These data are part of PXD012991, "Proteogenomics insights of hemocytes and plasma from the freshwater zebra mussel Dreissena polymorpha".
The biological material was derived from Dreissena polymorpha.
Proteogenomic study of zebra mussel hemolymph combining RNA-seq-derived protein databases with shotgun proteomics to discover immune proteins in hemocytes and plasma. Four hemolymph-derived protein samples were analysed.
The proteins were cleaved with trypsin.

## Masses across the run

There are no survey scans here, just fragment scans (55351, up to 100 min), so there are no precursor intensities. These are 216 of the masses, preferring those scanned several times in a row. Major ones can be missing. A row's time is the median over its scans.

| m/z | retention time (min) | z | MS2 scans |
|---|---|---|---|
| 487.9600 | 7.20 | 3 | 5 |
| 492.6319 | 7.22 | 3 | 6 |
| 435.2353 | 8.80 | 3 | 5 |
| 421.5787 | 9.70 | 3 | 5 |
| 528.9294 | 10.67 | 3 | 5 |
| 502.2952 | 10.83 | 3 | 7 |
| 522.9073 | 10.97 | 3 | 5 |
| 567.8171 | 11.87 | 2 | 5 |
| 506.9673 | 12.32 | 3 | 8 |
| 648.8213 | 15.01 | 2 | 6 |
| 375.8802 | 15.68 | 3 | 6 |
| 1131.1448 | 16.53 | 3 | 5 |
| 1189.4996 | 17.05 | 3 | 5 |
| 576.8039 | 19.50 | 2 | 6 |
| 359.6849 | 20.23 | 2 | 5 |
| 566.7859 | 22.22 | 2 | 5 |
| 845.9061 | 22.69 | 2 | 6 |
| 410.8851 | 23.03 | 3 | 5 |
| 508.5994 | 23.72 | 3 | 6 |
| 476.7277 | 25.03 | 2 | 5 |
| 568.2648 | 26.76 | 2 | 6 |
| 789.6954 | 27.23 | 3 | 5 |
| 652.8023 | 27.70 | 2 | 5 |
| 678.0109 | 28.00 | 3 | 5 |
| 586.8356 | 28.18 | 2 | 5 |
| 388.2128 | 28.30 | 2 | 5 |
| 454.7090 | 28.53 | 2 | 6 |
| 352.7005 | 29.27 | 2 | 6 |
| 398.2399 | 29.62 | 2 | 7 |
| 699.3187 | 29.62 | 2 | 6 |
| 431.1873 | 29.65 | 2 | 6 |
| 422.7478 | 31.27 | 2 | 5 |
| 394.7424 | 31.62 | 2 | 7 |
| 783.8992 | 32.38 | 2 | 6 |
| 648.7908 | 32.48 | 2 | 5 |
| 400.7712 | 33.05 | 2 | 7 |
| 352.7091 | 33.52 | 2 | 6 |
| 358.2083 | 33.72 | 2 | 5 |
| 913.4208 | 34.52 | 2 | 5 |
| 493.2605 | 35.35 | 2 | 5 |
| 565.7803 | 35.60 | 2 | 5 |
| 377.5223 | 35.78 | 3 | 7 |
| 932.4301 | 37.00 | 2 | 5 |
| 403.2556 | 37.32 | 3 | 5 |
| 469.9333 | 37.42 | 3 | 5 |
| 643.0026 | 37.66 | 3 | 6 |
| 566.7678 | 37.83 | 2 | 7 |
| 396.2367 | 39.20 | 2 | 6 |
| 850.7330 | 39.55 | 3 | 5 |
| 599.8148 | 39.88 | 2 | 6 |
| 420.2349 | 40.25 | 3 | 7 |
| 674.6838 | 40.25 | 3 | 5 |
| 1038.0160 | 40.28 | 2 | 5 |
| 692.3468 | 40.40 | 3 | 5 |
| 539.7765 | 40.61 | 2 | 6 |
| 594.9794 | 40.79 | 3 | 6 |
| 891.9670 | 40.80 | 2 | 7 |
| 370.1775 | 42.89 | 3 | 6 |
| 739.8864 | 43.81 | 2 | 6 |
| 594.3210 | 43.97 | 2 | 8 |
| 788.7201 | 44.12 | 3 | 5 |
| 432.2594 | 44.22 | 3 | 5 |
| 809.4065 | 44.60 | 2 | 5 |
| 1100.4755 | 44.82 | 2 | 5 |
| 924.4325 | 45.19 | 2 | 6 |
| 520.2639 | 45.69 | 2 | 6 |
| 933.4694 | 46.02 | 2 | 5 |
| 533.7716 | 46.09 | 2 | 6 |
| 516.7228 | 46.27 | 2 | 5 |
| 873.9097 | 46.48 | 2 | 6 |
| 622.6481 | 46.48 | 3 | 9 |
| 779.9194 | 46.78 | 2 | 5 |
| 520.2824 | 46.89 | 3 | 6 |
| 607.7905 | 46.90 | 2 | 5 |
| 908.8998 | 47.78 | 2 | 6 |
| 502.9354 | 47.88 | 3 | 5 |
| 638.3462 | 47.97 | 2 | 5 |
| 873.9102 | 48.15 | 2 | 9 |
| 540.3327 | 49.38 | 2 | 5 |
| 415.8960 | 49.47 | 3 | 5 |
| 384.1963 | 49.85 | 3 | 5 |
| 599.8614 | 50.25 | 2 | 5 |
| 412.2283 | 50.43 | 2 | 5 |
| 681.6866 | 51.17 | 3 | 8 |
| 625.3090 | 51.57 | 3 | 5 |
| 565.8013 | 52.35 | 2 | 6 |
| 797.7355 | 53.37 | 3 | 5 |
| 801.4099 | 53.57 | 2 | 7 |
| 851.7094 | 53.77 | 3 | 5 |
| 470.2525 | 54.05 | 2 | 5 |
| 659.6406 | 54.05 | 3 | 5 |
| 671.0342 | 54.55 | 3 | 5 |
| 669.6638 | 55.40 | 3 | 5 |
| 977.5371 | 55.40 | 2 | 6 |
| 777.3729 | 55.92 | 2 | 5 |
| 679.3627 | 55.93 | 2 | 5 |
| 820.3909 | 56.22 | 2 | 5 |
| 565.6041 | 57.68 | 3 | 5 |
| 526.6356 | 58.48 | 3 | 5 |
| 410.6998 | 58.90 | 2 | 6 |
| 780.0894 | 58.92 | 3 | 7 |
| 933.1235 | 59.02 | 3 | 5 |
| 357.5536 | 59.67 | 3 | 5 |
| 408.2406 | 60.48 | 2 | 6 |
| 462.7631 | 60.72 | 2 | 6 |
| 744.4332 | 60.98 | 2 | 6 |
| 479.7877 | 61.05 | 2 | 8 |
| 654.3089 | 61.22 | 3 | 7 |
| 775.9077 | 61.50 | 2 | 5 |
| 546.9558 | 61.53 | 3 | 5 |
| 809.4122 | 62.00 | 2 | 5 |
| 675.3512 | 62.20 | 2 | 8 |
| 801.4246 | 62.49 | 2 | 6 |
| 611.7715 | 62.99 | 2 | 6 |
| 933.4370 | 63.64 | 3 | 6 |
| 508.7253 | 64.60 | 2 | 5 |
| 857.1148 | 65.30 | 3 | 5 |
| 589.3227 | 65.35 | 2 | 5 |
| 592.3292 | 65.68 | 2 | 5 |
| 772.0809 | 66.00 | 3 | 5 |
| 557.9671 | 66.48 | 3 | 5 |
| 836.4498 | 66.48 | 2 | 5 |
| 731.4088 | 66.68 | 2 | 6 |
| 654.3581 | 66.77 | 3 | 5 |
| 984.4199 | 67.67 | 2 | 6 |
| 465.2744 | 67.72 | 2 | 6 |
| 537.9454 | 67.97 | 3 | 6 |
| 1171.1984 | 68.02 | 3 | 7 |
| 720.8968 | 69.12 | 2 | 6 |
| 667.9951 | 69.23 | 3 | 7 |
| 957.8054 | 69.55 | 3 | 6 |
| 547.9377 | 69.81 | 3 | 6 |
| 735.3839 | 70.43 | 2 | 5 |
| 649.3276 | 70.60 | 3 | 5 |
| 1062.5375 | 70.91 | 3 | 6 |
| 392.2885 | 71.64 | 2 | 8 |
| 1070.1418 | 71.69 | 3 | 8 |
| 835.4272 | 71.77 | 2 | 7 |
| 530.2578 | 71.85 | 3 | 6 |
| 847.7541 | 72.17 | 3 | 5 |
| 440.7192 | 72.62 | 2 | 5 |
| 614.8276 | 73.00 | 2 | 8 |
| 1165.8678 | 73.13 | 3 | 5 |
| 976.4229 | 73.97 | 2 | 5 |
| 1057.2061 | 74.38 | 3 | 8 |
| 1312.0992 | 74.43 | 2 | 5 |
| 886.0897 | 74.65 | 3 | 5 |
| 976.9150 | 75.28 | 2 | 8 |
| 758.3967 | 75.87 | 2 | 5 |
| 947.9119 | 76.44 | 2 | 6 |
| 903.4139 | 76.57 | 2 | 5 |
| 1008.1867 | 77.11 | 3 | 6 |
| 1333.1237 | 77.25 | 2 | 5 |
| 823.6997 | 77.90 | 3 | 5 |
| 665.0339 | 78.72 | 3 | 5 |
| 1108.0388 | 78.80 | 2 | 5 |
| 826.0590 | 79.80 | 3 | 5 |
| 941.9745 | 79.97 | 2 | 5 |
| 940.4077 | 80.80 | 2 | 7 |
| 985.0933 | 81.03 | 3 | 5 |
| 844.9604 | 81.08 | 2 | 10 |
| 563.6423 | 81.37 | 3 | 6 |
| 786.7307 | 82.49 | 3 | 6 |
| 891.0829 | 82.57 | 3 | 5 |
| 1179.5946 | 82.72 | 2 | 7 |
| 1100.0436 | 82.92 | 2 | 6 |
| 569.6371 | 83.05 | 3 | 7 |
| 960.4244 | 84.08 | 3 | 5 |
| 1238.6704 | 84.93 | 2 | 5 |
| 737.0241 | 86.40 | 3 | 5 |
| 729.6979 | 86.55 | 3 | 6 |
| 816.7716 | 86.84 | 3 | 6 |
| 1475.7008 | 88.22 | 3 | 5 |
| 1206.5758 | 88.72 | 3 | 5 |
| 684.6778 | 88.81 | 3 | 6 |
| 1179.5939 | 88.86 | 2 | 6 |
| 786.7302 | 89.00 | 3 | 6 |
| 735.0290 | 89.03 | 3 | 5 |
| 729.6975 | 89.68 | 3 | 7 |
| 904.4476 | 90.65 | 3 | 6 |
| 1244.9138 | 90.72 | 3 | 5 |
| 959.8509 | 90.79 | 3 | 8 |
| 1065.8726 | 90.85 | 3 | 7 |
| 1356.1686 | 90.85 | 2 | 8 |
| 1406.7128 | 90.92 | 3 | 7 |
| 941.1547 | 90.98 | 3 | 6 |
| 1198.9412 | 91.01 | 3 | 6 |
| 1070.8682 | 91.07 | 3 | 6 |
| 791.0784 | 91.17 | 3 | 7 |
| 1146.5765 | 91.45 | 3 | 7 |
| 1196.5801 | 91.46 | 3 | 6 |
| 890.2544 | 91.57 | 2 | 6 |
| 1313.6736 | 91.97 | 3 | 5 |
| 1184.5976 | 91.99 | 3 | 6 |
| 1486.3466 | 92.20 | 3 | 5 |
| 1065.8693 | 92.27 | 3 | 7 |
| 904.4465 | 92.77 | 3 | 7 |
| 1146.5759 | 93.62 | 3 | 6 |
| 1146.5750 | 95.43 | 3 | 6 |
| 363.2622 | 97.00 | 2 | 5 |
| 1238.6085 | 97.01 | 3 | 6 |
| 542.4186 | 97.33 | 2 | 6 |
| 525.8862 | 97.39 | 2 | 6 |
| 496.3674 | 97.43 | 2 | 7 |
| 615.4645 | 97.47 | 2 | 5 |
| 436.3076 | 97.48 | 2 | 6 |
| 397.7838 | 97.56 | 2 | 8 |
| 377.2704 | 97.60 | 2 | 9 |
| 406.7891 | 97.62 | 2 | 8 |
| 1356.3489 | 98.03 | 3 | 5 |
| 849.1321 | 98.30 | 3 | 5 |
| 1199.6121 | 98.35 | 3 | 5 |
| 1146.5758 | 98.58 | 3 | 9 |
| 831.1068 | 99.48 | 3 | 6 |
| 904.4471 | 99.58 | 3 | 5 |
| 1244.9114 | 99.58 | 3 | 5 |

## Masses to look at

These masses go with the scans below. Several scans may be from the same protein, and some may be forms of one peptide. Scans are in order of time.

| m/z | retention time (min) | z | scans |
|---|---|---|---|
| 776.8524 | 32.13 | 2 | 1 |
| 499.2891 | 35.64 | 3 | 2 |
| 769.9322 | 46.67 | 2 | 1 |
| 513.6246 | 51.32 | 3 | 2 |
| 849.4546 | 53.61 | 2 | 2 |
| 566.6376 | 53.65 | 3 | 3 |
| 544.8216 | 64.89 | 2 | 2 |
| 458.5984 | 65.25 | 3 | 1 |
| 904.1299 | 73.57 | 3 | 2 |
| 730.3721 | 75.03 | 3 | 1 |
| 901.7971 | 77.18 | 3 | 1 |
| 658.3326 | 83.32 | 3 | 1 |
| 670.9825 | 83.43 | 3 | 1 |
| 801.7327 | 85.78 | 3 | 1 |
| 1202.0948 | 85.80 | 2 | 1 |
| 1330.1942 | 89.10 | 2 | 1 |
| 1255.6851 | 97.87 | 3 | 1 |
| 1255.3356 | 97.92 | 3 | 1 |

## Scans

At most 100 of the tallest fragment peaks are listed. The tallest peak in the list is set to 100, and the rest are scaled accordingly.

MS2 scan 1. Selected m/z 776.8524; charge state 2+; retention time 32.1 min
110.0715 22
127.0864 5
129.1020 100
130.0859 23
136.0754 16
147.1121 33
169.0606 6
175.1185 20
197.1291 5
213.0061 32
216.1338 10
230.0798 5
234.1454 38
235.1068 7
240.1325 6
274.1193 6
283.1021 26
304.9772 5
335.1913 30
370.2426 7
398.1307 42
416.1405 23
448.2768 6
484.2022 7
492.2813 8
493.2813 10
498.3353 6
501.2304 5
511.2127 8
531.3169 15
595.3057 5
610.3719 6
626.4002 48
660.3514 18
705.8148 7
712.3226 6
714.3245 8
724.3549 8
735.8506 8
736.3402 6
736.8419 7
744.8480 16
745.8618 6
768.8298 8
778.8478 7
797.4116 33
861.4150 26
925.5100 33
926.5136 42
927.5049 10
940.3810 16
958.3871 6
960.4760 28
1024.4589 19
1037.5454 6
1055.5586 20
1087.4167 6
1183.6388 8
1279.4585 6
Assignments:
  147.1121 y1
  234.1454 y2
  335.1913 y3
  448.2768 y4
  595.3057 y5
  724.3549 y6
  861.4150 y7
  1024.4589 y8
  712.3226 y12++
  416.1405 b4
  958.3871 b8
  129.1020 y1-H2O
  130.0859 y1-NH3
  216.1338 y2-H2O
  660.3514 y6-CH4SO
  797.4116 y7-CH4SO
  960.4760 y8-CH4SO
  169.0606 b2-H2O
  283.1021 b3-H2O
  398.1307 b4-H2O
  511.2127 b5-H2O
  940.3810 b8-H2O
  1087.4167 b9-H2O
  744.8480 p-CH4SO++
  110.0715 immonium H
  136.0754 immonium Y
Assignment: EGNDLYHEM(ox)ITSK
Estimated confidence: very strong
Protein: ATP synthase subunit beta (DPMN_063231, A0A9D4HJY7)

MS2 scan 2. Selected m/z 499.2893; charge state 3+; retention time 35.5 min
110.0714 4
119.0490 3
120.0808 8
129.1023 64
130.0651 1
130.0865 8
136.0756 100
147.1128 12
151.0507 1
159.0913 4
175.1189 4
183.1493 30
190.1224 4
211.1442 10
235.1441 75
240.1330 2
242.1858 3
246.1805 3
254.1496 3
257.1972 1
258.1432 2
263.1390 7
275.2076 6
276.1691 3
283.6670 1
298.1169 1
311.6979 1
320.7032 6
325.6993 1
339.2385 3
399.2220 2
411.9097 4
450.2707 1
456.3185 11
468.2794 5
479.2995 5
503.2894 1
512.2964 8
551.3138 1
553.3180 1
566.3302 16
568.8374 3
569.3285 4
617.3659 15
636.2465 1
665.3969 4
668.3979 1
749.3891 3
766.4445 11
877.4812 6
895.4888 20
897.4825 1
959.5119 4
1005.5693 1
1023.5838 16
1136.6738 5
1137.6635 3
Assignments:
  147.1128 y1
  275.2076 y2
  479.2995 y4
  566.3302 y5
  283.6670 y5++
  665.3969 y6
  766.4445 y7
  895.4888 y8
  1023.5838 y9
  512.2964 y9++
  1136.6738 y10
  568.8374 y10++
  617.3659 y11++
  411.9097 y11+++
  263.1390 b2
  129.1023 y1-H2O
  130.0865 y1-NH3
  257.1972 y2-H2O
  877.4812 y8-H2O
  1005.5693 y9-H2O
  503.2894 y9-H2O++
  235.1441 a2
  183.1493 internal-PL-CO
  211.1442 internal-PL
  240.1330 internal-KE-H2O
  242.1858 internal-LK
  258.1432 internal-KE
  276.1691 internal-FK
  339.2385 internal-PLK
  468.2794 internal-PLKE
  569.3285 internal-PLKET
  668.3979 internal-PLKETV
  120.0808 immonium F
  136.0756 immonium Y
Assignment: YVPLKETVSGFKK
Estimated confidence: very strong
Protein: ATP synthase subunit beta (DPMN_063231, A0A9D4HJY7)

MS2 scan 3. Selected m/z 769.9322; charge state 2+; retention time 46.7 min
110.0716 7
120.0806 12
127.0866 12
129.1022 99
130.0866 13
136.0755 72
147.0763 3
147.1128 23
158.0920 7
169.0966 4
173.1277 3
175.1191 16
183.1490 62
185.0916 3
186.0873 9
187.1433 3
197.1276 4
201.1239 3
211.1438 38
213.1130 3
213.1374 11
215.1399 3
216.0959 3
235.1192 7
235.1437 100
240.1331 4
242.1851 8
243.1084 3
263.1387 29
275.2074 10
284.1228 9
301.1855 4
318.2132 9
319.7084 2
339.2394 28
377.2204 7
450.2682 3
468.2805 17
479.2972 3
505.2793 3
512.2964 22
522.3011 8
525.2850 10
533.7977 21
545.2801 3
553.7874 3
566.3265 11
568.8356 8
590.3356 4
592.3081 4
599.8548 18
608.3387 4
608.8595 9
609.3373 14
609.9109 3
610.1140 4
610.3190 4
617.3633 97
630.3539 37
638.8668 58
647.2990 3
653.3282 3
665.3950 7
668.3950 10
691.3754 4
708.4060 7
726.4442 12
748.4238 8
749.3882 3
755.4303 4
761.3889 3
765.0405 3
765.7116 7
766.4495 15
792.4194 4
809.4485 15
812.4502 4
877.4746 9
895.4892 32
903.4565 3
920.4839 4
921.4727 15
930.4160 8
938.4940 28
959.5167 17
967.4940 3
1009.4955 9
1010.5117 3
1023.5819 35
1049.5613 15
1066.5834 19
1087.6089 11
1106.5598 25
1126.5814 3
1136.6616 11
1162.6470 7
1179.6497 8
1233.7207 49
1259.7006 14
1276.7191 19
Assignments:
  147.1128 y1
  318.2132 y2
  522.3011 y4
  609.3373 y5
  708.4060 y6
  809.4485 y7
  938.4940 y8
  1066.5834 y9
  533.7977 y9++
  1179.6497 y10
  590.3356 y10++
  1276.7191 y11
  638.8668 y11++
  263.1387 b2
  129.1022 y1-H2O
  130.0866 y1-NH3
  301.1855 y2-NH3
  505.2793 y4-NH3
  592.3081 y5-NH3
  691.3754 y6-NH3
  792.4194 y7-NH3
  920.4839 y8-H2O
  921.4727 y8-NH3
  1049.5613 y9-NH3
  525.2850 y9-NH3++
  1162.6470 y10-NH3
  1259.7006 y11-NH3
  630.3539 y11-NH3++
  235.1437 a2
  339.2394 internal-PLK
  468.2805 internal-PLKE
  668.3950 internal-PLKETV
  120.0806 immonium F
  136.0755 immonium Y
Assignment: YVPLKETVSGFK(carb)K
Estimated confidence: very weak
Could also be: YVPLK(carb)ETVSGFKK, very weak
These differ only in where the modification sits.
Protein: ATP synthase subunit beta (DPMN_063231, A0A9D4HJY7), if the peptide is right

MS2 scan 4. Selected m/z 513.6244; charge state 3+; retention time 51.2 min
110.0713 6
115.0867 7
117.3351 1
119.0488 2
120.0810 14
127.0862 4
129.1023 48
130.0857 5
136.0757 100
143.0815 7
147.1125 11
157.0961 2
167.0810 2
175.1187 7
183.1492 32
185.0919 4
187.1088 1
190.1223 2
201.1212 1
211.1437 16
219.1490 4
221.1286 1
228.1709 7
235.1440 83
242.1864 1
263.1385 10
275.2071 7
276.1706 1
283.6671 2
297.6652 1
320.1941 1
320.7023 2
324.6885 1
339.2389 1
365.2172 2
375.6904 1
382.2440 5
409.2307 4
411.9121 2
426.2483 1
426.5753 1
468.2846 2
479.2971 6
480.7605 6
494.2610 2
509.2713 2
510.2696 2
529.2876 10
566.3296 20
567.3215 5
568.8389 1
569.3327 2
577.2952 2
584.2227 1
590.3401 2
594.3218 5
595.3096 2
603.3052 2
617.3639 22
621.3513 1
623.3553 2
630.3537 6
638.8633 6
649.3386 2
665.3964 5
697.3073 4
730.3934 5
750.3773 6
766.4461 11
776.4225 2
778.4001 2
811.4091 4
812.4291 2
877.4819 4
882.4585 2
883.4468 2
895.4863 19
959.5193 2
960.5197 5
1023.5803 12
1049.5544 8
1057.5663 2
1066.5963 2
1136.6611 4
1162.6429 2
Compared with scan 2, the neutral mass is about 43.01 Da heavier. The peaks in common include that scan's y1, y2, y4, y5, y5++, y6, y7 and y8. Moved by the same mass, divided by the ion's charge: that scan's y9 to 1066.5963, y10++ to 590.3401, y11++ to 638.8633, y11+++ to 426.2483.
Assignments:
  147.1125 y1
  275.2071 y2
  479.2971 y4
  566.3296 y5
  283.6671 y5++
  665.3964 y6
  766.4461 y7
  895.4863 y8
  1066.5963 y9
  590.3401 y10++
  638.8633 y11++
  426.2483 y11+++
  263.1385 b2
  129.1023 y1-H2O
  130.0857 y1-NH3
  324.6885 y6-NH3++
  877.4819 y8-H2O
  1049.5544 y9-NH3
  1162.6429 y10-NH3
  630.3537 y11-NH3++
  235.1440 a2
  183.1492 internal-PL-CO
  187.1088 internal-VS
  201.1212 internal-TV
  211.1437 internal-PL
  276.1706 internal-FK
  382.2440 internal-PLK(carb)
  120.0810 immonium F
  136.0757 immonium Y
Assignment: YVPLK(carb)ETVSGFKK
Estimated confidence: weak
Could also be: (carb)-YVPLKETVSGFKK, very weak
These differ only in where the modification sits.
Protein: ATP synthase subunit beta (DPMN_063231, A0A9D4HJY7), if the peptide is right

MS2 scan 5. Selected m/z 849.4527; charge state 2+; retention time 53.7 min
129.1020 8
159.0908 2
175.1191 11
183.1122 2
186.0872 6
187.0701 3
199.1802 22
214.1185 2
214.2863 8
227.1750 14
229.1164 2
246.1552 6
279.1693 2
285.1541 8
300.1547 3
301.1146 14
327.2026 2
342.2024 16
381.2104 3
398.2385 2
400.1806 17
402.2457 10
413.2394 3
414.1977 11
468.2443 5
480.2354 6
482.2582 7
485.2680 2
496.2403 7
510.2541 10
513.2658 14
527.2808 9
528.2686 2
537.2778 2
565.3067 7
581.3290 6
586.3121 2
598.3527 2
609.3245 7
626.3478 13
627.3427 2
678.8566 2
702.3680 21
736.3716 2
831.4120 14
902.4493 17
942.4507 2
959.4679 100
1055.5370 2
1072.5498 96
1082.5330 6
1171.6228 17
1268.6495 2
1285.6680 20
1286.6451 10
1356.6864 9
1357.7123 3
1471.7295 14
Assignments:
  175.1191 y1
  246.1552 y2
  402.2457 y4
  565.3067 y5
  702.3680 y6
  831.4120 y7
  902.4493 y8
  959.4679 y9
  480.2354 y9++
  1072.5498 y10
  1171.6228 y11
  586.3121 y11++
  1285.6680 y12
  1356.6864 y13
  678.8566 y13++
  1471.7295 y14
  736.3716 y14++
  227.1750 b2
  342.2024 b3
  413.2394 b4
  527.2808 b5
  626.3478 b6
  942.4507 y9-NH3
  1055.5370 y10-NH3
  528.2686 y10-NH3++
  1268.6495 y12-NH3
  510.2541 b5-NH3
  609.3245 b6-NH3
  199.1802 a2
  598.3527 a6
  186.0872 internal-AN
  187.0701 internal-DA
  214.1185 internal-NV
  229.1164 internal-LD
  285.1541 internal-ANV
  300.1547 internal-LDA
  301.1146 internal-DAN
  327.2026 internal-NVI
  398.2385 internal-ANVI
  400.1806 internal-DANV
  414.1977 internal-LDAN
Assignment: ILDANVIGAEHYGVAR
Estimated confidence: very strong
Protein: ATP synthase subunit beta (DPMN_063231, A0A9D4HJY7)

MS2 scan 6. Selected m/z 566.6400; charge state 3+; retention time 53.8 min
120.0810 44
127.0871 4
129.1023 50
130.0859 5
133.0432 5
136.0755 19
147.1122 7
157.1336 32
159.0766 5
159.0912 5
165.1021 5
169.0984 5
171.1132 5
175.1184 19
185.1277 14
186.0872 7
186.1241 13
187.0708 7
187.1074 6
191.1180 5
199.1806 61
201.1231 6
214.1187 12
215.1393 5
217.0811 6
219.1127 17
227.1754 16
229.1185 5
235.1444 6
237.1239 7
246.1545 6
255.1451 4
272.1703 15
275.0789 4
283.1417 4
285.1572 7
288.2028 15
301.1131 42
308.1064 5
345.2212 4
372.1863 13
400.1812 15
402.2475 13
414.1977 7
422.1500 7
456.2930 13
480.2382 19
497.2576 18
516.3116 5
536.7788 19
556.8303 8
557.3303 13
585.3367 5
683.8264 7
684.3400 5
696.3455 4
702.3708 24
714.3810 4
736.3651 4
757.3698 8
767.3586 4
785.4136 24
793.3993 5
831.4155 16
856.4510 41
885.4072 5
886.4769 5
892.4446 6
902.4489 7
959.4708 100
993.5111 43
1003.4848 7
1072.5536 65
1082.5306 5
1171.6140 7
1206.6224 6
Same neutral mass as scan 5, at another charge and at about the same time. The peaks in common include that scan's y6, y7, y8, y9, y9++, y10, y11 and y14++.
Assignments:
  175.1184 y1
  246.1545 y2
  345.2212 y3
  402.2475 y4
  702.3708 y6
  831.4155 y7
  902.4489 y8
  959.4708 y9
  480.2382 y9++
  1072.5536 y10
  536.7788 y10++
  1171.6140 y11
  736.3651 y14++
  227.1754 b2
  885.4072 y8-NH3
  199.1806 a2
  285.1572 internal-ANV
  301.1131 internal-DAN
  400.1812 internal-DANV
  414.1977 internal-LDAN
  136.0755 immonium Y
Assignment: ILDANVIGAEHYGVAR
Estimated confidence: very strong
Protein: ATP synthase subunit beta (DPMN_063231, A0A9D4HJY7)
Probably mixed in: LAFC(cam)NVHAAEEALPR/3 at m/z 566.62, with b2 185.1277, y2 272.1703, y4 456.2930, y5 585.3367, y6 714.3810, y7 785.4136, y8 856.4510, y9 993.5111, y11 1206.6224

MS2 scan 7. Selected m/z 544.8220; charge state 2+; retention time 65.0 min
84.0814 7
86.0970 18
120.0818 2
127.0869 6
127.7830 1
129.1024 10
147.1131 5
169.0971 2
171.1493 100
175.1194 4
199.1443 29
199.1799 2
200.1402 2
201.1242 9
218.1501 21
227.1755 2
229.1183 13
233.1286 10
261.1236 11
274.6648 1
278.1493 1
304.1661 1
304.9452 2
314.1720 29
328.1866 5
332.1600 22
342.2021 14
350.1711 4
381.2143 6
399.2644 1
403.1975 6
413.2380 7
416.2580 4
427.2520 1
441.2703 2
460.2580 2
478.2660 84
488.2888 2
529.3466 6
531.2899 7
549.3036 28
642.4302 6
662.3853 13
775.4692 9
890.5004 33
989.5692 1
Assignments:
  147.1131 y1
  218.1501 y2
  381.2143 y3
  478.2660 y4
  549.3036 y5
  662.3853 y6
  775.4692 y7
  890.5004 y8
  989.5692 y9
  199.1443 b2
  314.1720 b3
  427.2520 b4
  129.1024 y1-H2O
  200.1402 y2-H2O
  201.1242 y2-NH3
  460.2580 y4-H2O
  171.1493 a2
  169.0971 internal-AP
  199.1799 internal-LL-CO
  227.1755 internal-LL
  229.1183 internal-DL
  233.1286 internal-PY-CO
  261.1236 internal-PY
  328.1866 internal-VDL
  332.1600 internal-APY
  342.2021 internal-DLL
  403.1975 internal-APYA
  413.2380 internal-DLLA
  441.2703 internal-VDLL
  84.0814 immonium K-NH3
  86.0970 immonium L/I
Assignment: VVDLLAPYAK
Estimated confidence: very strong
Protein: ATP synthase subunit beta (DPMN_063231, A0A9D4HJY7)

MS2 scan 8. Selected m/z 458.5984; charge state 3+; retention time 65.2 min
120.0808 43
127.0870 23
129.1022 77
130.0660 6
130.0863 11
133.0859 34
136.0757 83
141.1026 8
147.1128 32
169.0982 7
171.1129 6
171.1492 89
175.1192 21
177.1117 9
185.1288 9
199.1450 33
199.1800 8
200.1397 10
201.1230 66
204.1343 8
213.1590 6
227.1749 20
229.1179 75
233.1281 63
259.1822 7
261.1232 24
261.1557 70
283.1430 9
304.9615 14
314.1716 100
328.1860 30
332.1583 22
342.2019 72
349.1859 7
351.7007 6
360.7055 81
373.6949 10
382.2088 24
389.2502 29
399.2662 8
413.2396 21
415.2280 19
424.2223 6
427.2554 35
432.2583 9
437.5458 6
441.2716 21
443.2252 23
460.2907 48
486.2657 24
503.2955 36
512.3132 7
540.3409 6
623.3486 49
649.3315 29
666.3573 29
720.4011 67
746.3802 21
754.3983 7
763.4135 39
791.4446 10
Relative to scan 7, the neutral mass is about 285.14 Da heavier. The peaks in common include that scan's b2, b3, b4 and y1. Shifted by that mass: that scan's y2 to 503.2955 (y5 here), y3 to 666.3573 (y6 here), y4 to 763.4135 (y7 here).
Assignments:
  147.1128 y1
  204.1343 y2
  261.1557 y3
  432.2583 y4
  503.2955 y5
  666.3573 y6
  763.4135 y7
  382.2088 y7++
  199.1450 b2
  314.1716 b3
  427.2554 b4
  540.3409 b5
  129.1022 y1-H2O
  130.0863 y1-NH3
  415.2280 y4-NH3
  486.2657 y5-NH3
  649.3315 y6-NH3
  746.3802 y7-NH3
  373.6949 y7-NH3++
  171.1492 a2
  328.1860 internal-VDL
  332.1583 internal-APY
  342.2019 internal-DLL
  413.2396 internal-DLLA
  441.2716 internal-VDLL
  136.0757 immonium Y
Assignment: VVDLLAPYAK(carb)GGK
Estimated confidence: strong
Protein: ATP synthase subunit beta (DPMN_063231, A0A9D4HJY7)

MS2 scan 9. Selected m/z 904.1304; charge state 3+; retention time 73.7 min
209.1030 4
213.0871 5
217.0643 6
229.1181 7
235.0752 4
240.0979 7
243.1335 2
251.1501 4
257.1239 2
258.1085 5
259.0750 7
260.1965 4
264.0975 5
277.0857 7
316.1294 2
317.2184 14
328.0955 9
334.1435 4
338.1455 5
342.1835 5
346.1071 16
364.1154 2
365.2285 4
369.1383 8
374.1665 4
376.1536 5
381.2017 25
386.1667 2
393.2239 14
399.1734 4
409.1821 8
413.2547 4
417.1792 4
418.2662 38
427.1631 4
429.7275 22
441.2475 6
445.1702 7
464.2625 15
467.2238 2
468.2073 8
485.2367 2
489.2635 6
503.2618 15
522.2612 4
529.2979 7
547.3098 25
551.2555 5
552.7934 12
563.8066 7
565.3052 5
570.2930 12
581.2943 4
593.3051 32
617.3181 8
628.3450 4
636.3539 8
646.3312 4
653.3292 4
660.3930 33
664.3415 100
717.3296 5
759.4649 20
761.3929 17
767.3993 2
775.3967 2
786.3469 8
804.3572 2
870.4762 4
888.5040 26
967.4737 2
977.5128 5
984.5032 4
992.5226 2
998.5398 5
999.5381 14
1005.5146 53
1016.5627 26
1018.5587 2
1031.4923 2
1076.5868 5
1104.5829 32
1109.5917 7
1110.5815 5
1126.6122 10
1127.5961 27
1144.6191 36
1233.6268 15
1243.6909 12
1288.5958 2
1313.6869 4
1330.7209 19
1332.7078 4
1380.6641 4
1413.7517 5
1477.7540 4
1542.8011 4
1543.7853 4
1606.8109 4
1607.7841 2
Assignments:
  260.1965 y2
  317.2184 y3
  418.2662 y4
  547.3098 y5
  660.3930 y6
  759.4649 y7
  888.5040 y8
  1016.5627 y9
  1144.6191 y10
  1243.6909 y11
  1330.7209 y12
  1477.7540 y13
  1606.8109 y14
  393.2239 b4
  464.2625 b5
  593.3051 b6
  664.3415 b7
  761.3929 b8
  381.2017 b8++
  429.7275 b9++
  1005.5146 b10
  503.2618 b10++
  1104.5829 b11
  552.7934 b11++
  1233.6268 b12
  617.3181 b12++
  1380.6641 b13
  529.2979 y5-H2O
  999.5381 y9-NH3
  1126.6122 y10-H2O
  1127.5961 y10-NH3
  563.8066 y10-H2O++
  1313.6869 y12-NH3
  1413.7517 y13-CH4SO
  1542.8011 y14-CH4SO
  646.3312 b7-H2O
  365.2285 a4
  565.3052 a6
  1076.5868 a11
  209.1030 internal-HA
  217.0643 internal-M(ox)S-H2O
  229.1181 internal-VE
  235.0752 internal-M(ox)S
  240.0979 internal-QE-H2O
  243.1335 internal-LE
  251.1501 internal-IH
  257.1239 internal-QQ
  258.1085 internal-QE
  259.0750 internal-EM(ox)-H2O
  277.0857 internal-EM(ox)
  334.1435 internal-M(ox)SV
  338.1455 internal-HAE
  342.1835 internal-PPF
  346.1071 internal-EM(ox)S-H2O
  364.1154 internal-EM(ox)S
  376.1536 internal-VEM(ox)
  386.1667 internal-QQE
  409.1821 internal-HAEA
  441.2475 internal-PPFV
  485.2367 internal-VQQE
  570.2930 internal-PPFVE
  717.3296 internal-PPFVEM(ox)
Assignment: AAIHAEAPPFVEM(ox)SVQQEVLETGIK
Estimated confidence: very strong
Protein: ATP synthase subunit beta (DPMN_063231, A0A9D4HJY7)

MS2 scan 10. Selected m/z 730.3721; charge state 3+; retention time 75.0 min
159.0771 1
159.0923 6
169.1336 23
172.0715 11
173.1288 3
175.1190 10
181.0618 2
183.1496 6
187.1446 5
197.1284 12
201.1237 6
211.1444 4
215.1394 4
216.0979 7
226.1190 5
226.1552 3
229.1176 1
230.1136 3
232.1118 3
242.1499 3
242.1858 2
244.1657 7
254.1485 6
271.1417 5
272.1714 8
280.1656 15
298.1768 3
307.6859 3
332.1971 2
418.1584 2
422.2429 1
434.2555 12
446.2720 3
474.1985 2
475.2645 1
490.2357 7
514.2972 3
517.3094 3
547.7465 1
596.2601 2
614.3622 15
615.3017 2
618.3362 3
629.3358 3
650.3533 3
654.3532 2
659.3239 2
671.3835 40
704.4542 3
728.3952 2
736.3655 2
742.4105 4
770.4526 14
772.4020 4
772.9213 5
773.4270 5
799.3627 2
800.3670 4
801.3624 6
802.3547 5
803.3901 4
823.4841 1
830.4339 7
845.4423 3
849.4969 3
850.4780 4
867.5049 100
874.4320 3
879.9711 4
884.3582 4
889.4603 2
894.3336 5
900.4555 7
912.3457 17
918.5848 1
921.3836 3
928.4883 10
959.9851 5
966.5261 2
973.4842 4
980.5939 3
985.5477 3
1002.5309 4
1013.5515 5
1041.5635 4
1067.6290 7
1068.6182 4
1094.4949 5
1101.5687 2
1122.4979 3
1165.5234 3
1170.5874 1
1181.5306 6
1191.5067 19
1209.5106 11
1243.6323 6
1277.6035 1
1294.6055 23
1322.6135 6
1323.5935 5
Assignments:
  175.1190 y1
  446.2720 y4
  517.3094 y5
  614.3622 y6
  307.6859 y6++
  671.3835 y7
  770.4526 y8
  867.5049 y9
  434.2555 y9++
  980.5939 y10
  1067.6290 y11
  830.4339 y17++
  879.9711 y18++
  959.9851 y19++
  172.0715 b2
  271.1417 b3
  912.3457 b9
  1122.4979 b11
  1209.5106 b12
  1322.6135 b13
  654.3532 y7-NH3
  849.4969 y9-H2O
  850.4780 y9-NH3
  894.3336 b9-H2O
  1191.5067 b12-H2O
  884.3582 a9
  1094.4949 a11
  1181.5306 a12
  1294.6055 a13
  159.0771 internal-TG
  169.1336 internal-PV-CO
  173.1288 internal-IS-CO
  183.1496 internal-PI-CO
  187.1446 internal-TL-CO
  197.1284 internal-PV
  201.1237 internal-IS
  211.1444 internal-PI
  215.1394 internal-TL
  226.1190 internal-GPA
  254.1485 internal-PVG
  280.1656 internal-SPI-H2O
  298.1768 internal-SPI
  422.2429 internal-PVGPA
Assignment: GNVC(cam)VDTGSPISIPVGPATLGR and a sodium ion in place of a proton (+21.982 Da), position not fixed by the fragments
Estimated confidence: strong
Protein: ATP synthase subunit beta (DPMN_063231, A0A9D4HJY7)

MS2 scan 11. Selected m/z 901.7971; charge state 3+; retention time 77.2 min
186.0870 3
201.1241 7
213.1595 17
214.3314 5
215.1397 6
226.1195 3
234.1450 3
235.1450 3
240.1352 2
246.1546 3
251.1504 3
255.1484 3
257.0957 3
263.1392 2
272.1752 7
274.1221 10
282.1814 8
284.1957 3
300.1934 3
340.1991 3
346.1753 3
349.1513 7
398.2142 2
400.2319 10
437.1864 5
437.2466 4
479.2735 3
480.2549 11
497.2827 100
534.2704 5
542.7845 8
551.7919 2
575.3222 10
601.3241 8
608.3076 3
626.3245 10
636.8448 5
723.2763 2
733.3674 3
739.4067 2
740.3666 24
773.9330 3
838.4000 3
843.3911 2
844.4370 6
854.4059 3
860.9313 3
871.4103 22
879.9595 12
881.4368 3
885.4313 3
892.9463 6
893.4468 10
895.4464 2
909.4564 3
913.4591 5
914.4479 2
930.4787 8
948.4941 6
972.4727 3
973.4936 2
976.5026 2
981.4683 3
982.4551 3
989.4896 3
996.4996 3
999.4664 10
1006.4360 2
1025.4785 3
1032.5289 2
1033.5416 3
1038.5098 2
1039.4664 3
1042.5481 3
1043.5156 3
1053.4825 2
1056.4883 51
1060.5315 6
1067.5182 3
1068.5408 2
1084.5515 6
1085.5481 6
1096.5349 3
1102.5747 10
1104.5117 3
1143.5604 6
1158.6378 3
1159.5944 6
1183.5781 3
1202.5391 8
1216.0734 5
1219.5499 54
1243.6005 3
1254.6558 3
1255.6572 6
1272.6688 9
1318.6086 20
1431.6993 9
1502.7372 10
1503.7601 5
Assignments:
  246.1546 y2
  400.2319 y4
  497.2827 y5
  626.3245 y6
  740.3666 y7
  871.4103 y8
  999.4664 y9
  1056.4883 y10
  1219.5499 y11
  1318.6086 y12
  1431.6993 y13
  1502.7372 y14
  930.4787 y17++
  213.1595 b2
  300.1934 b3
  844.4370 b8
  1102.5747 b10
  551.7919 b10++
  601.3241 b11++
  1272.6688 b12
  636.8448 b12++
  480.2549 y5-NH3
  608.3076 y6-H2O
  981.4683 y9-H2O
  982.4551 y9-NH3
  1039.4664 y10-NH3
  1202.5391 y11-NH3
  972.4727 y18-NH3++
  282.1814 b3-H2O
  913.4591 b9-H2O
  914.4479 b9-NH3
  1084.5515 b10-H2O
  1085.5481 b10-NH3
  542.7845 b10-H2O++
  1254.6558 b12-H2O
  1255.6572 b12-NH3
  973.4936 b18-H2O++
  1143.5604 b21-H2O++
  186.0870 internal-GQ
  201.1241 internal-IS
  215.1397 internal-LT
  226.1195 internal-PGA
  235.1450 internal-VY-CO
  263.1392 internal-VY
  284.1957 internal-VAL
  349.1513 internal-YGQ
Assignment: VISLTDNTSK(carb)VALVYGQMNEPPGAR
Estimated confidence: strong
Protein: ATP synthase subunit beta (DPMN_063231, A0A9D4HJY7)

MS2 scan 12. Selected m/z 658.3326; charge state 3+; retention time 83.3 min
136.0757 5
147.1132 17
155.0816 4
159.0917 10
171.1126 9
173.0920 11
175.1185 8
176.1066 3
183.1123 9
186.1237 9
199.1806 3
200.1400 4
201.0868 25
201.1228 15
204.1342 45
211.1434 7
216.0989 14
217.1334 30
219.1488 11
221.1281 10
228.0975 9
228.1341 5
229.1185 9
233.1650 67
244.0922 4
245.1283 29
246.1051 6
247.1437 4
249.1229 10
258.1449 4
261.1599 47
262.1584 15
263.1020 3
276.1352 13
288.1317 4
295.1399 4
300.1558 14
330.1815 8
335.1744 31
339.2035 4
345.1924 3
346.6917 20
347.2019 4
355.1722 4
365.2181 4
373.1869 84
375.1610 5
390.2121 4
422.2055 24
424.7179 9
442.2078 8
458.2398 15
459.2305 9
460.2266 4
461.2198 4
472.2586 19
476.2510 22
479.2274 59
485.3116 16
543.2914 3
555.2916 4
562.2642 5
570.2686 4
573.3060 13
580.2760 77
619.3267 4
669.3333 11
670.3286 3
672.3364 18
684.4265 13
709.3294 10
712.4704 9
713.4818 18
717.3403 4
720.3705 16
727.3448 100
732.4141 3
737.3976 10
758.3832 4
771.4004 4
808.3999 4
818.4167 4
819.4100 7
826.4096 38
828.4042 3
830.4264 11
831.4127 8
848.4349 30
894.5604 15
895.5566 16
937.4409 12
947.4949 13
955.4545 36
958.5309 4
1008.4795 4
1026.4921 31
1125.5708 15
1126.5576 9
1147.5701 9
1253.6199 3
Assignments:
  147.1132 y1
  204.1342 y2
  335.1744 y3
  422.2055 y4
  479.2274 y5
  580.2760 y6
  727.3448 y7
  826.4096 y8
  955.4545 y9
  1026.4921 y10
  1125.5708 y11
  1253.6199 y12
  261.1599 b2
  476.2510 b4
  573.3060 b5
  720.3705 b6
  848.4349 b7
  947.4949 b8
  1147.5701 b10
  186.1237 y2-H2O
  461.2198 y5-H2O
  562.2642 y6-H2O
  709.3294 y7-H2O
  355.1722 y7-H2O++
  808.3999 y8-H2O
  937.4409 y9-H2O
  1008.4795 y10-H2O
  330.1815 b3-H2O
  458.2398 b4-H2O
  555.2916 b5-H2O
  830.4264 b7-H2O
  233.1650 a2
  171.1126 internal-VA
  173.0920 internal-AE-CO
  183.1123 internal-LS-H2O
  200.1400 internal-QV-CO
  201.0868 internal-AE
  201.1228 internal-LS
  216.0989 internal-SQ
  217.1334 internal-PF-CO
  219.1488 internal-VF-CO
  221.1281 internal-FT-CO
  228.1341 internal-QV
  229.1185 internal-EV
  245.1283 internal-PF
  247.1437 internal-VF
  249.1229 internal-FT
  276.1352 internal-FQ
  300.1558 internal-VAE
  373.1869 internal-QPF
  472.2586 internal-PFQV
  543.2914 internal-PFQVA
  672.3364 internal-PFQVAE
Assignment: FLSQPFQVAEVFTGSMGK
Estimated confidence: very strong
Protein: ATP synthase subunit beta (DPMN_063231, A0A9D4HJY7)

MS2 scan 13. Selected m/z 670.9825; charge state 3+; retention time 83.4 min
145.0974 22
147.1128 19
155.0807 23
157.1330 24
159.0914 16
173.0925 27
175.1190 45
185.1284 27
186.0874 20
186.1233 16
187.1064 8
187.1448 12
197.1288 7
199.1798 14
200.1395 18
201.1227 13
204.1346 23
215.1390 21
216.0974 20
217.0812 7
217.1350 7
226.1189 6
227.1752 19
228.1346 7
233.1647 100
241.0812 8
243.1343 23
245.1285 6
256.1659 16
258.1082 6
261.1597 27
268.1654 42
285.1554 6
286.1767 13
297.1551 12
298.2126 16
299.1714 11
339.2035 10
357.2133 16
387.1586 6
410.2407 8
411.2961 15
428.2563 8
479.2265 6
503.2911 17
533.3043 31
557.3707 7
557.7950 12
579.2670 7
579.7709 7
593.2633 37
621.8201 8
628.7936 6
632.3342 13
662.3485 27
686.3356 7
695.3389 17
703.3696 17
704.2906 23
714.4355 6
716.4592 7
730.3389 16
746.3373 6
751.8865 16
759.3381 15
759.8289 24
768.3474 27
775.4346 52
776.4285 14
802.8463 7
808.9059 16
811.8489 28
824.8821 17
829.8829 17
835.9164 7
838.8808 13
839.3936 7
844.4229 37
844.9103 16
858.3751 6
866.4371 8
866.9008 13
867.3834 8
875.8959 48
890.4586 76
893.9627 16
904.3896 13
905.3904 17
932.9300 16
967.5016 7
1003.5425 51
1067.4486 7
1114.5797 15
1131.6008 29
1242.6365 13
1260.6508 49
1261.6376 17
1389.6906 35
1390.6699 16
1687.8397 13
Assignments: no assignments
Assignment: none found

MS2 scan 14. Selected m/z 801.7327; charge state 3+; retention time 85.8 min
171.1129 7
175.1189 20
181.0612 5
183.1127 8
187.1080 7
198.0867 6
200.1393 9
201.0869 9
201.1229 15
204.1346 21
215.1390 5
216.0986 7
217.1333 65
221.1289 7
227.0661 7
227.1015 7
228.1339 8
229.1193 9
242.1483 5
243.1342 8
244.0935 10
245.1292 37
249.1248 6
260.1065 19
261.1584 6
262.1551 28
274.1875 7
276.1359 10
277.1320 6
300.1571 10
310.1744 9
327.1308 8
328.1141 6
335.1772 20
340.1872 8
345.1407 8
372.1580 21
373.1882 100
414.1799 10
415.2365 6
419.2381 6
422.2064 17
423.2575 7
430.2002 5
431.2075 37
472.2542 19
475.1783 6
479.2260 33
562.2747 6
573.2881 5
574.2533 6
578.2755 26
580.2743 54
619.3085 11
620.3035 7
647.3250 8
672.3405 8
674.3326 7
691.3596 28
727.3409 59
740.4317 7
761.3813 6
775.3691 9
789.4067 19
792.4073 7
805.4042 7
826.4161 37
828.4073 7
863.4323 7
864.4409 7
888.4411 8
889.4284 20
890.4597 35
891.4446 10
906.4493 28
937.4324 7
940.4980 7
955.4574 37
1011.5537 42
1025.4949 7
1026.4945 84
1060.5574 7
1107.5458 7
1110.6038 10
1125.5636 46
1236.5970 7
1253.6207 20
Against scan 12, this peptide measures about 430.20 Da heavier. Shared peaks include scan 12's y5, y6, y7, y8, y9, y10, y11 and y12. Shifted by that mass: that scan's b2 to 691.3596 (b5 here), b4 to 906.4493 (b7 here).
Assignments:
  204.1346 y2
  335.1772 y3
  422.2064 y4
  479.2260 y5
  580.2743 y6
  727.3409 y7
  826.4161 y8
  955.4574 y9
  1026.4945 y10
  1125.5636 y11
  1253.6207 y12
  260.1065 b2
  431.2075 b3
  578.2755 b4
  691.3596 b5
  906.4493 b7
  187.1080 y2-NH3
  1107.5458 y11-H2O
  1236.5970 y12-NH3
  414.1799 b3-NH3
  674.3326 b5-NH3
  888.4411 b7-H2O
  889.4284 b7-NH3
  171.1129 internal-VA
  183.1127 internal-LS-H2O
  198.0867 internal-SQ-H2O
  200.1393 internal-QV-CO
  201.0869 internal-AE
  201.1229 internal-LS
  216.0986 internal-SQ
  217.1333 internal-PF-CO
  221.1289 internal-FT-CO
  228.1339 internal-QV
  229.1193 internal-EV
  245.1292 internal-PF
  249.1248 internal-FT
  261.1584 internal-FL
  276.1359 internal-FQ
  300.1571 internal-VAE
  373.1882 internal-QPF
  472.2542 internal-PFQV
  672.3405 internal-PFQVAE
Assignment: MQK(carb)FLSQPFQVAEVFTGSMGK
Estimated confidence: strong
Protein: ATP synthase subunit beta (DPMN_063231, A0A9D4HJY7)

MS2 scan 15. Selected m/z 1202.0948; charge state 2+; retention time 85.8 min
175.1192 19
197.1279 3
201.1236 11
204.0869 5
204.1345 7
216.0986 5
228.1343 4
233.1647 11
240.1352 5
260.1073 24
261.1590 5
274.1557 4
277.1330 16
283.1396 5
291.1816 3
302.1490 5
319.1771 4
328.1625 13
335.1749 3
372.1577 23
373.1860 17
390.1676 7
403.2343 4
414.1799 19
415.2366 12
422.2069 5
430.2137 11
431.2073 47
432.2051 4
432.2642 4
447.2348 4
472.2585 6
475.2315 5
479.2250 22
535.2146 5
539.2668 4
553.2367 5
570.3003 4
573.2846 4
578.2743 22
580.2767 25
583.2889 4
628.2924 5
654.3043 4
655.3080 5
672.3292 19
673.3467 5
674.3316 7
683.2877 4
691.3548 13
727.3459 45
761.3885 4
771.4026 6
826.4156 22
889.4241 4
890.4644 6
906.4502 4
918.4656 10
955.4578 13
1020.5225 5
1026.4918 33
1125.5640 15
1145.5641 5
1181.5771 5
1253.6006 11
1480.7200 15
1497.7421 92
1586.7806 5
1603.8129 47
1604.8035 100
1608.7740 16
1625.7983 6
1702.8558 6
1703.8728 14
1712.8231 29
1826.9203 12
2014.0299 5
The same neutral mass as scan 14, at another charge and at about the same time. Shared peaks include that scan's y4, y5, y6, y7, y8, y9, y10 and y11.
Assignments:
  204.1345 y2
  335.1749 y3
  422.2069 y4
  479.2250 y5
  580.2767 y6
  727.3459 y7
  826.4156 y8
  955.4578 y9
  1026.4918 y10
  1125.5640 y11
  1497.7421 y14
  1625.7983 y15
  1712.8231 y16
  260.1073 b2
  431.2073 b3
  578.2743 b4
  691.3548 b5
  906.4502 b7
  1480.7200 y14-NH3
  1608.7740 y15-NH3
  414.1799 b3-NH3
  673.3467 b5-H2O
  674.3316 b5-NH3
  889.4241 b7-NH3
  201.1236 internal-LS
  216.0986 internal-SQ
  228.1343 internal-QV
  233.1647 internal-FL-CO
  261.1590 internal-FL
  291.1816 internal-K(carb)F-CO
  319.1771 internal-K(carb)F
  373.1860 internal-QPF
  432.2642 internal-K(carb)FL
  447.2348 internal-QK(carb)F
  472.2585 internal-PFQV
Assignment: MQK(carb)FLSQPFQVAEVFTGSMGK
Estimated confidence: strong
Protein: ATP synthase subunit beta (DPMN_063231, A0A9D4HJY7)

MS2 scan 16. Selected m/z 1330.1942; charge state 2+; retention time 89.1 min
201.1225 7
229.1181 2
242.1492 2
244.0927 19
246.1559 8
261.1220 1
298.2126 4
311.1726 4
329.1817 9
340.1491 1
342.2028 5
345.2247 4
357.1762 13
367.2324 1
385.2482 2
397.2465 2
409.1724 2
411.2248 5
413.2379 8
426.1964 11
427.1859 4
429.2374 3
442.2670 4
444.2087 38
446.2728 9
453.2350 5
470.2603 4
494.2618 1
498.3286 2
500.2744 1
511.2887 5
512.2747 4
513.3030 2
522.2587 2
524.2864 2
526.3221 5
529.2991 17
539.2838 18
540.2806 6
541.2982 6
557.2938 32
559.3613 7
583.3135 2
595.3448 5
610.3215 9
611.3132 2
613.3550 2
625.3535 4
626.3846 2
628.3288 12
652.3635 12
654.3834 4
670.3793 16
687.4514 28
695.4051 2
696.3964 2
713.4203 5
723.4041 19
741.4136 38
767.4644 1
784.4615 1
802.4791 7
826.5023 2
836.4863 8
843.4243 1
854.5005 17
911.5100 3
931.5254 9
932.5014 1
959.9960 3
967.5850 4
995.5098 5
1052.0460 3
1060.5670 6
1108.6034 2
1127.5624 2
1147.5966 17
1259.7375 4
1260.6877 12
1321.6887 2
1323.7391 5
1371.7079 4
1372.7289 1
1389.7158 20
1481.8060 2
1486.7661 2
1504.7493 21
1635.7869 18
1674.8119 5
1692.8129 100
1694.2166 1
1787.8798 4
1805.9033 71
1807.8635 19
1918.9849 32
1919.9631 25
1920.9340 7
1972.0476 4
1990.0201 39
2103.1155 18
Assignments:
  246.1559 y2
  345.2247 y3
  446.2728 y4
  559.3613 y5
  687.4514 y6
  802.4791 y7
  931.5254 y8
  1060.5670 y9
  1147.5966 y10
  1260.6877 y11
  1389.7158 y12
  1504.7493 y13
  1635.7869 y14
  1692.8129 y15
  1805.9033 y16
  1918.9849 y17
  959.9960 y17++
  1990.0201 y18
  995.5098 y18++
  2103.1155 y19
  1052.0460 y19++
  1108.6034 y20++
  201.1225 b2
  329.1817 b3
  444.2087 b4
  557.2938 b5
  670.3793 b6
  741.4136 b7
  854.5005 b8
  967.5850 b9
  784.4615 y7-H2O
  1371.7079 y12-H2O
  1674.8119 y15-H2O
  1787.8798 y16-H2O
  311.1726 b3-H2O
  426.1964 b4-H2O
  427.1859 b4-NH3
  539.2838 b5-H2O
  652.3635 b6-H2O
  723.4041 b7-H2O
  836.4863 b8-H2O
  529.2991 a5
  713.4203 a7
  826.5023 a8
  1321.6887 p-NH3++
  229.1181 internal-DI
  242.1492 internal-LQ
  244.0927 internal-QD
  298.2126 internal-IIA
  342.2028 internal-DII
  357.1762 internal-LQD
  385.2482 internal-LTVA
  413.2379 internal-DIIA
  470.2603 internal-LQDI
Assignment: SLQDIIAILGMDELSEEDKLTVAR
Estimated confidence: very strong
Protein: ATP synthase subunit beta (DPMN_063231, A0A9D4HJY7)

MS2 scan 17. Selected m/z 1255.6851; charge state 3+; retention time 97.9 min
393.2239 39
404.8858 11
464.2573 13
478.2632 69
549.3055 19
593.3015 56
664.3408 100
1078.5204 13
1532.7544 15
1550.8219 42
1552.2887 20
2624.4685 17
Assignments:
  478.2632 y4
  549.3055 y5
  1550.8219 y28++
  393.2239 b4
  464.2573 b5
  593.3015 b6
  664.3408 b7
  1532.7544 b15-H2O
Assignment: AAIHAEAPPFVEMSVQQEVLETGIKVVDLLAPYAK picked at isotope +1
Estimated confidence: weak
Protein: ATP synthase subunit beta (DPMN_063231, A0A9D4HJY7), if the peptide is right

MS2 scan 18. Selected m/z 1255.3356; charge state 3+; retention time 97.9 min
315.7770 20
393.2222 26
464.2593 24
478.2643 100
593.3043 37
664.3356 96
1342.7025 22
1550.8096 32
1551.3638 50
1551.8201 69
Compared with scan 9, the neutral mass is about 1053.62 Da heavier. The peaks in common include that scan's b4, b5, b6 and b7.
Assignments:
  478.2643 y4
  1550.8096 y28++
  393.2222 b4
  464.2593 b5
  593.3043 b6
  664.3356 b7
  1551.8201 b29++
Assignment: AAIHAEAPPFVEMSVQQEVLETGIKVVDLLAPYAK
Estimated confidence: weak
Protein: ATP synthase subunit beta (DPMN_063231, A0A9D4HJY7), if the peptide is right

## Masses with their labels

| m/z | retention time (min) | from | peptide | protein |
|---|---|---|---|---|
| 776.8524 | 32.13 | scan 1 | EGNDLYHEM(ox)ITSK | ATP synthase subunit beta (A0A9D4HJY7) |
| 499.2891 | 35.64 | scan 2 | YVPLKETVSGFKK | ATP synthase subunit beta (A0A9D4HJY7) |
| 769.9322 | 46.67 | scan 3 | YVPLKETVSGFK(carb)K (only a guess) | ATP synthase subunit beta (A0A9D4HJY7), if the peptide is right |
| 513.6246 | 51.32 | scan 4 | YVPLK(carb)ETVSGFKK (uncertain) | ATP synthase subunit beta (A0A9D4HJY7), if the peptide is right |
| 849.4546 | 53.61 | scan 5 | ILDANVIGAEHYGVAR | ATP synthase subunit beta (A0A9D4HJY7) |
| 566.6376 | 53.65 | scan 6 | ILDANVIGAEHYGVAR | ATP synthase subunit beta (A0A9D4HJY7) |
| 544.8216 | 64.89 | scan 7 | VVDLLAPYAK | ATP synthase subunit beta (A0A9D4HJY7) |
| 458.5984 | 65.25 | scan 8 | VVDLLAPYAK(carb)GGK | ATP synthase subunit beta (A0A9D4HJY7) |
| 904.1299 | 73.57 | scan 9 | AAIHAEAPPFVEM(ox)SVQQEVLETGIK | ATP synthase subunit beta (A0A9D4HJY7) |
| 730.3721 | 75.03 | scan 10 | GNVC(cam)VDTGSPISIPVGPATLGR + a sodium ion in place of a proton (+21.982 Da) (site open) | ATP synthase subunit beta (A0A9D4HJY7) |
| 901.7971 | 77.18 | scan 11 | VISLTDNTSK(carb)VALVYGQMNEPPGAR | ATP synthase subunit beta (A0A9D4HJY7) |
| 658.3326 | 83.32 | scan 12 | FLSQPFQVAEVFTGSMGK | ATP synthase subunit beta (A0A9D4HJY7) |
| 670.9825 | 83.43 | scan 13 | no label | - |
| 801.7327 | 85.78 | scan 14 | MQK(carb)FLSQPFQVAEVFTGSMGK | ATP synthase subunit beta (A0A9D4HJY7) |
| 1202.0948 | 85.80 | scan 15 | MQK(carb)FLSQPFQVAEVFTGSMGK | ATP synthase subunit beta (A0A9D4HJY7) |
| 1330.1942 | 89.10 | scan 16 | SLQDIIAILGMDELSEEDKLTVAR | ATP synthase subunit beta (A0A9D4HJY7) |
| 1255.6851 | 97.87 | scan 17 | AAIHAEAPPFVEMSVQQEVLETGIKVVDLLAPYAK picked at isotope +1 (uncertain) | ATP synthase subunit beta (A0A9D4HJY7), if the peptide is right |
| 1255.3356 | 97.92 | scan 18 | AAIHAEAPPFVEMSVQQEVLETGIKVVDLLAPYAK (uncertain) | ATP synthase subunit beta (A0A9D4HJY7), if the peptide is right |

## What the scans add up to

- Scans 1, 2, 5, 6, 7, 8, 9, 10, 11, 12, 14, 15 and 16: 11 peptides of ATP synthase subunit beta (DPMN_063231, A0A9D4HJY7). These scans cover residues 117-138, 159-196, 237-274, 402-417, 428-451 and 455-488 of its 523 residues. Scans 3, 4, 17 and 18 may belong here too.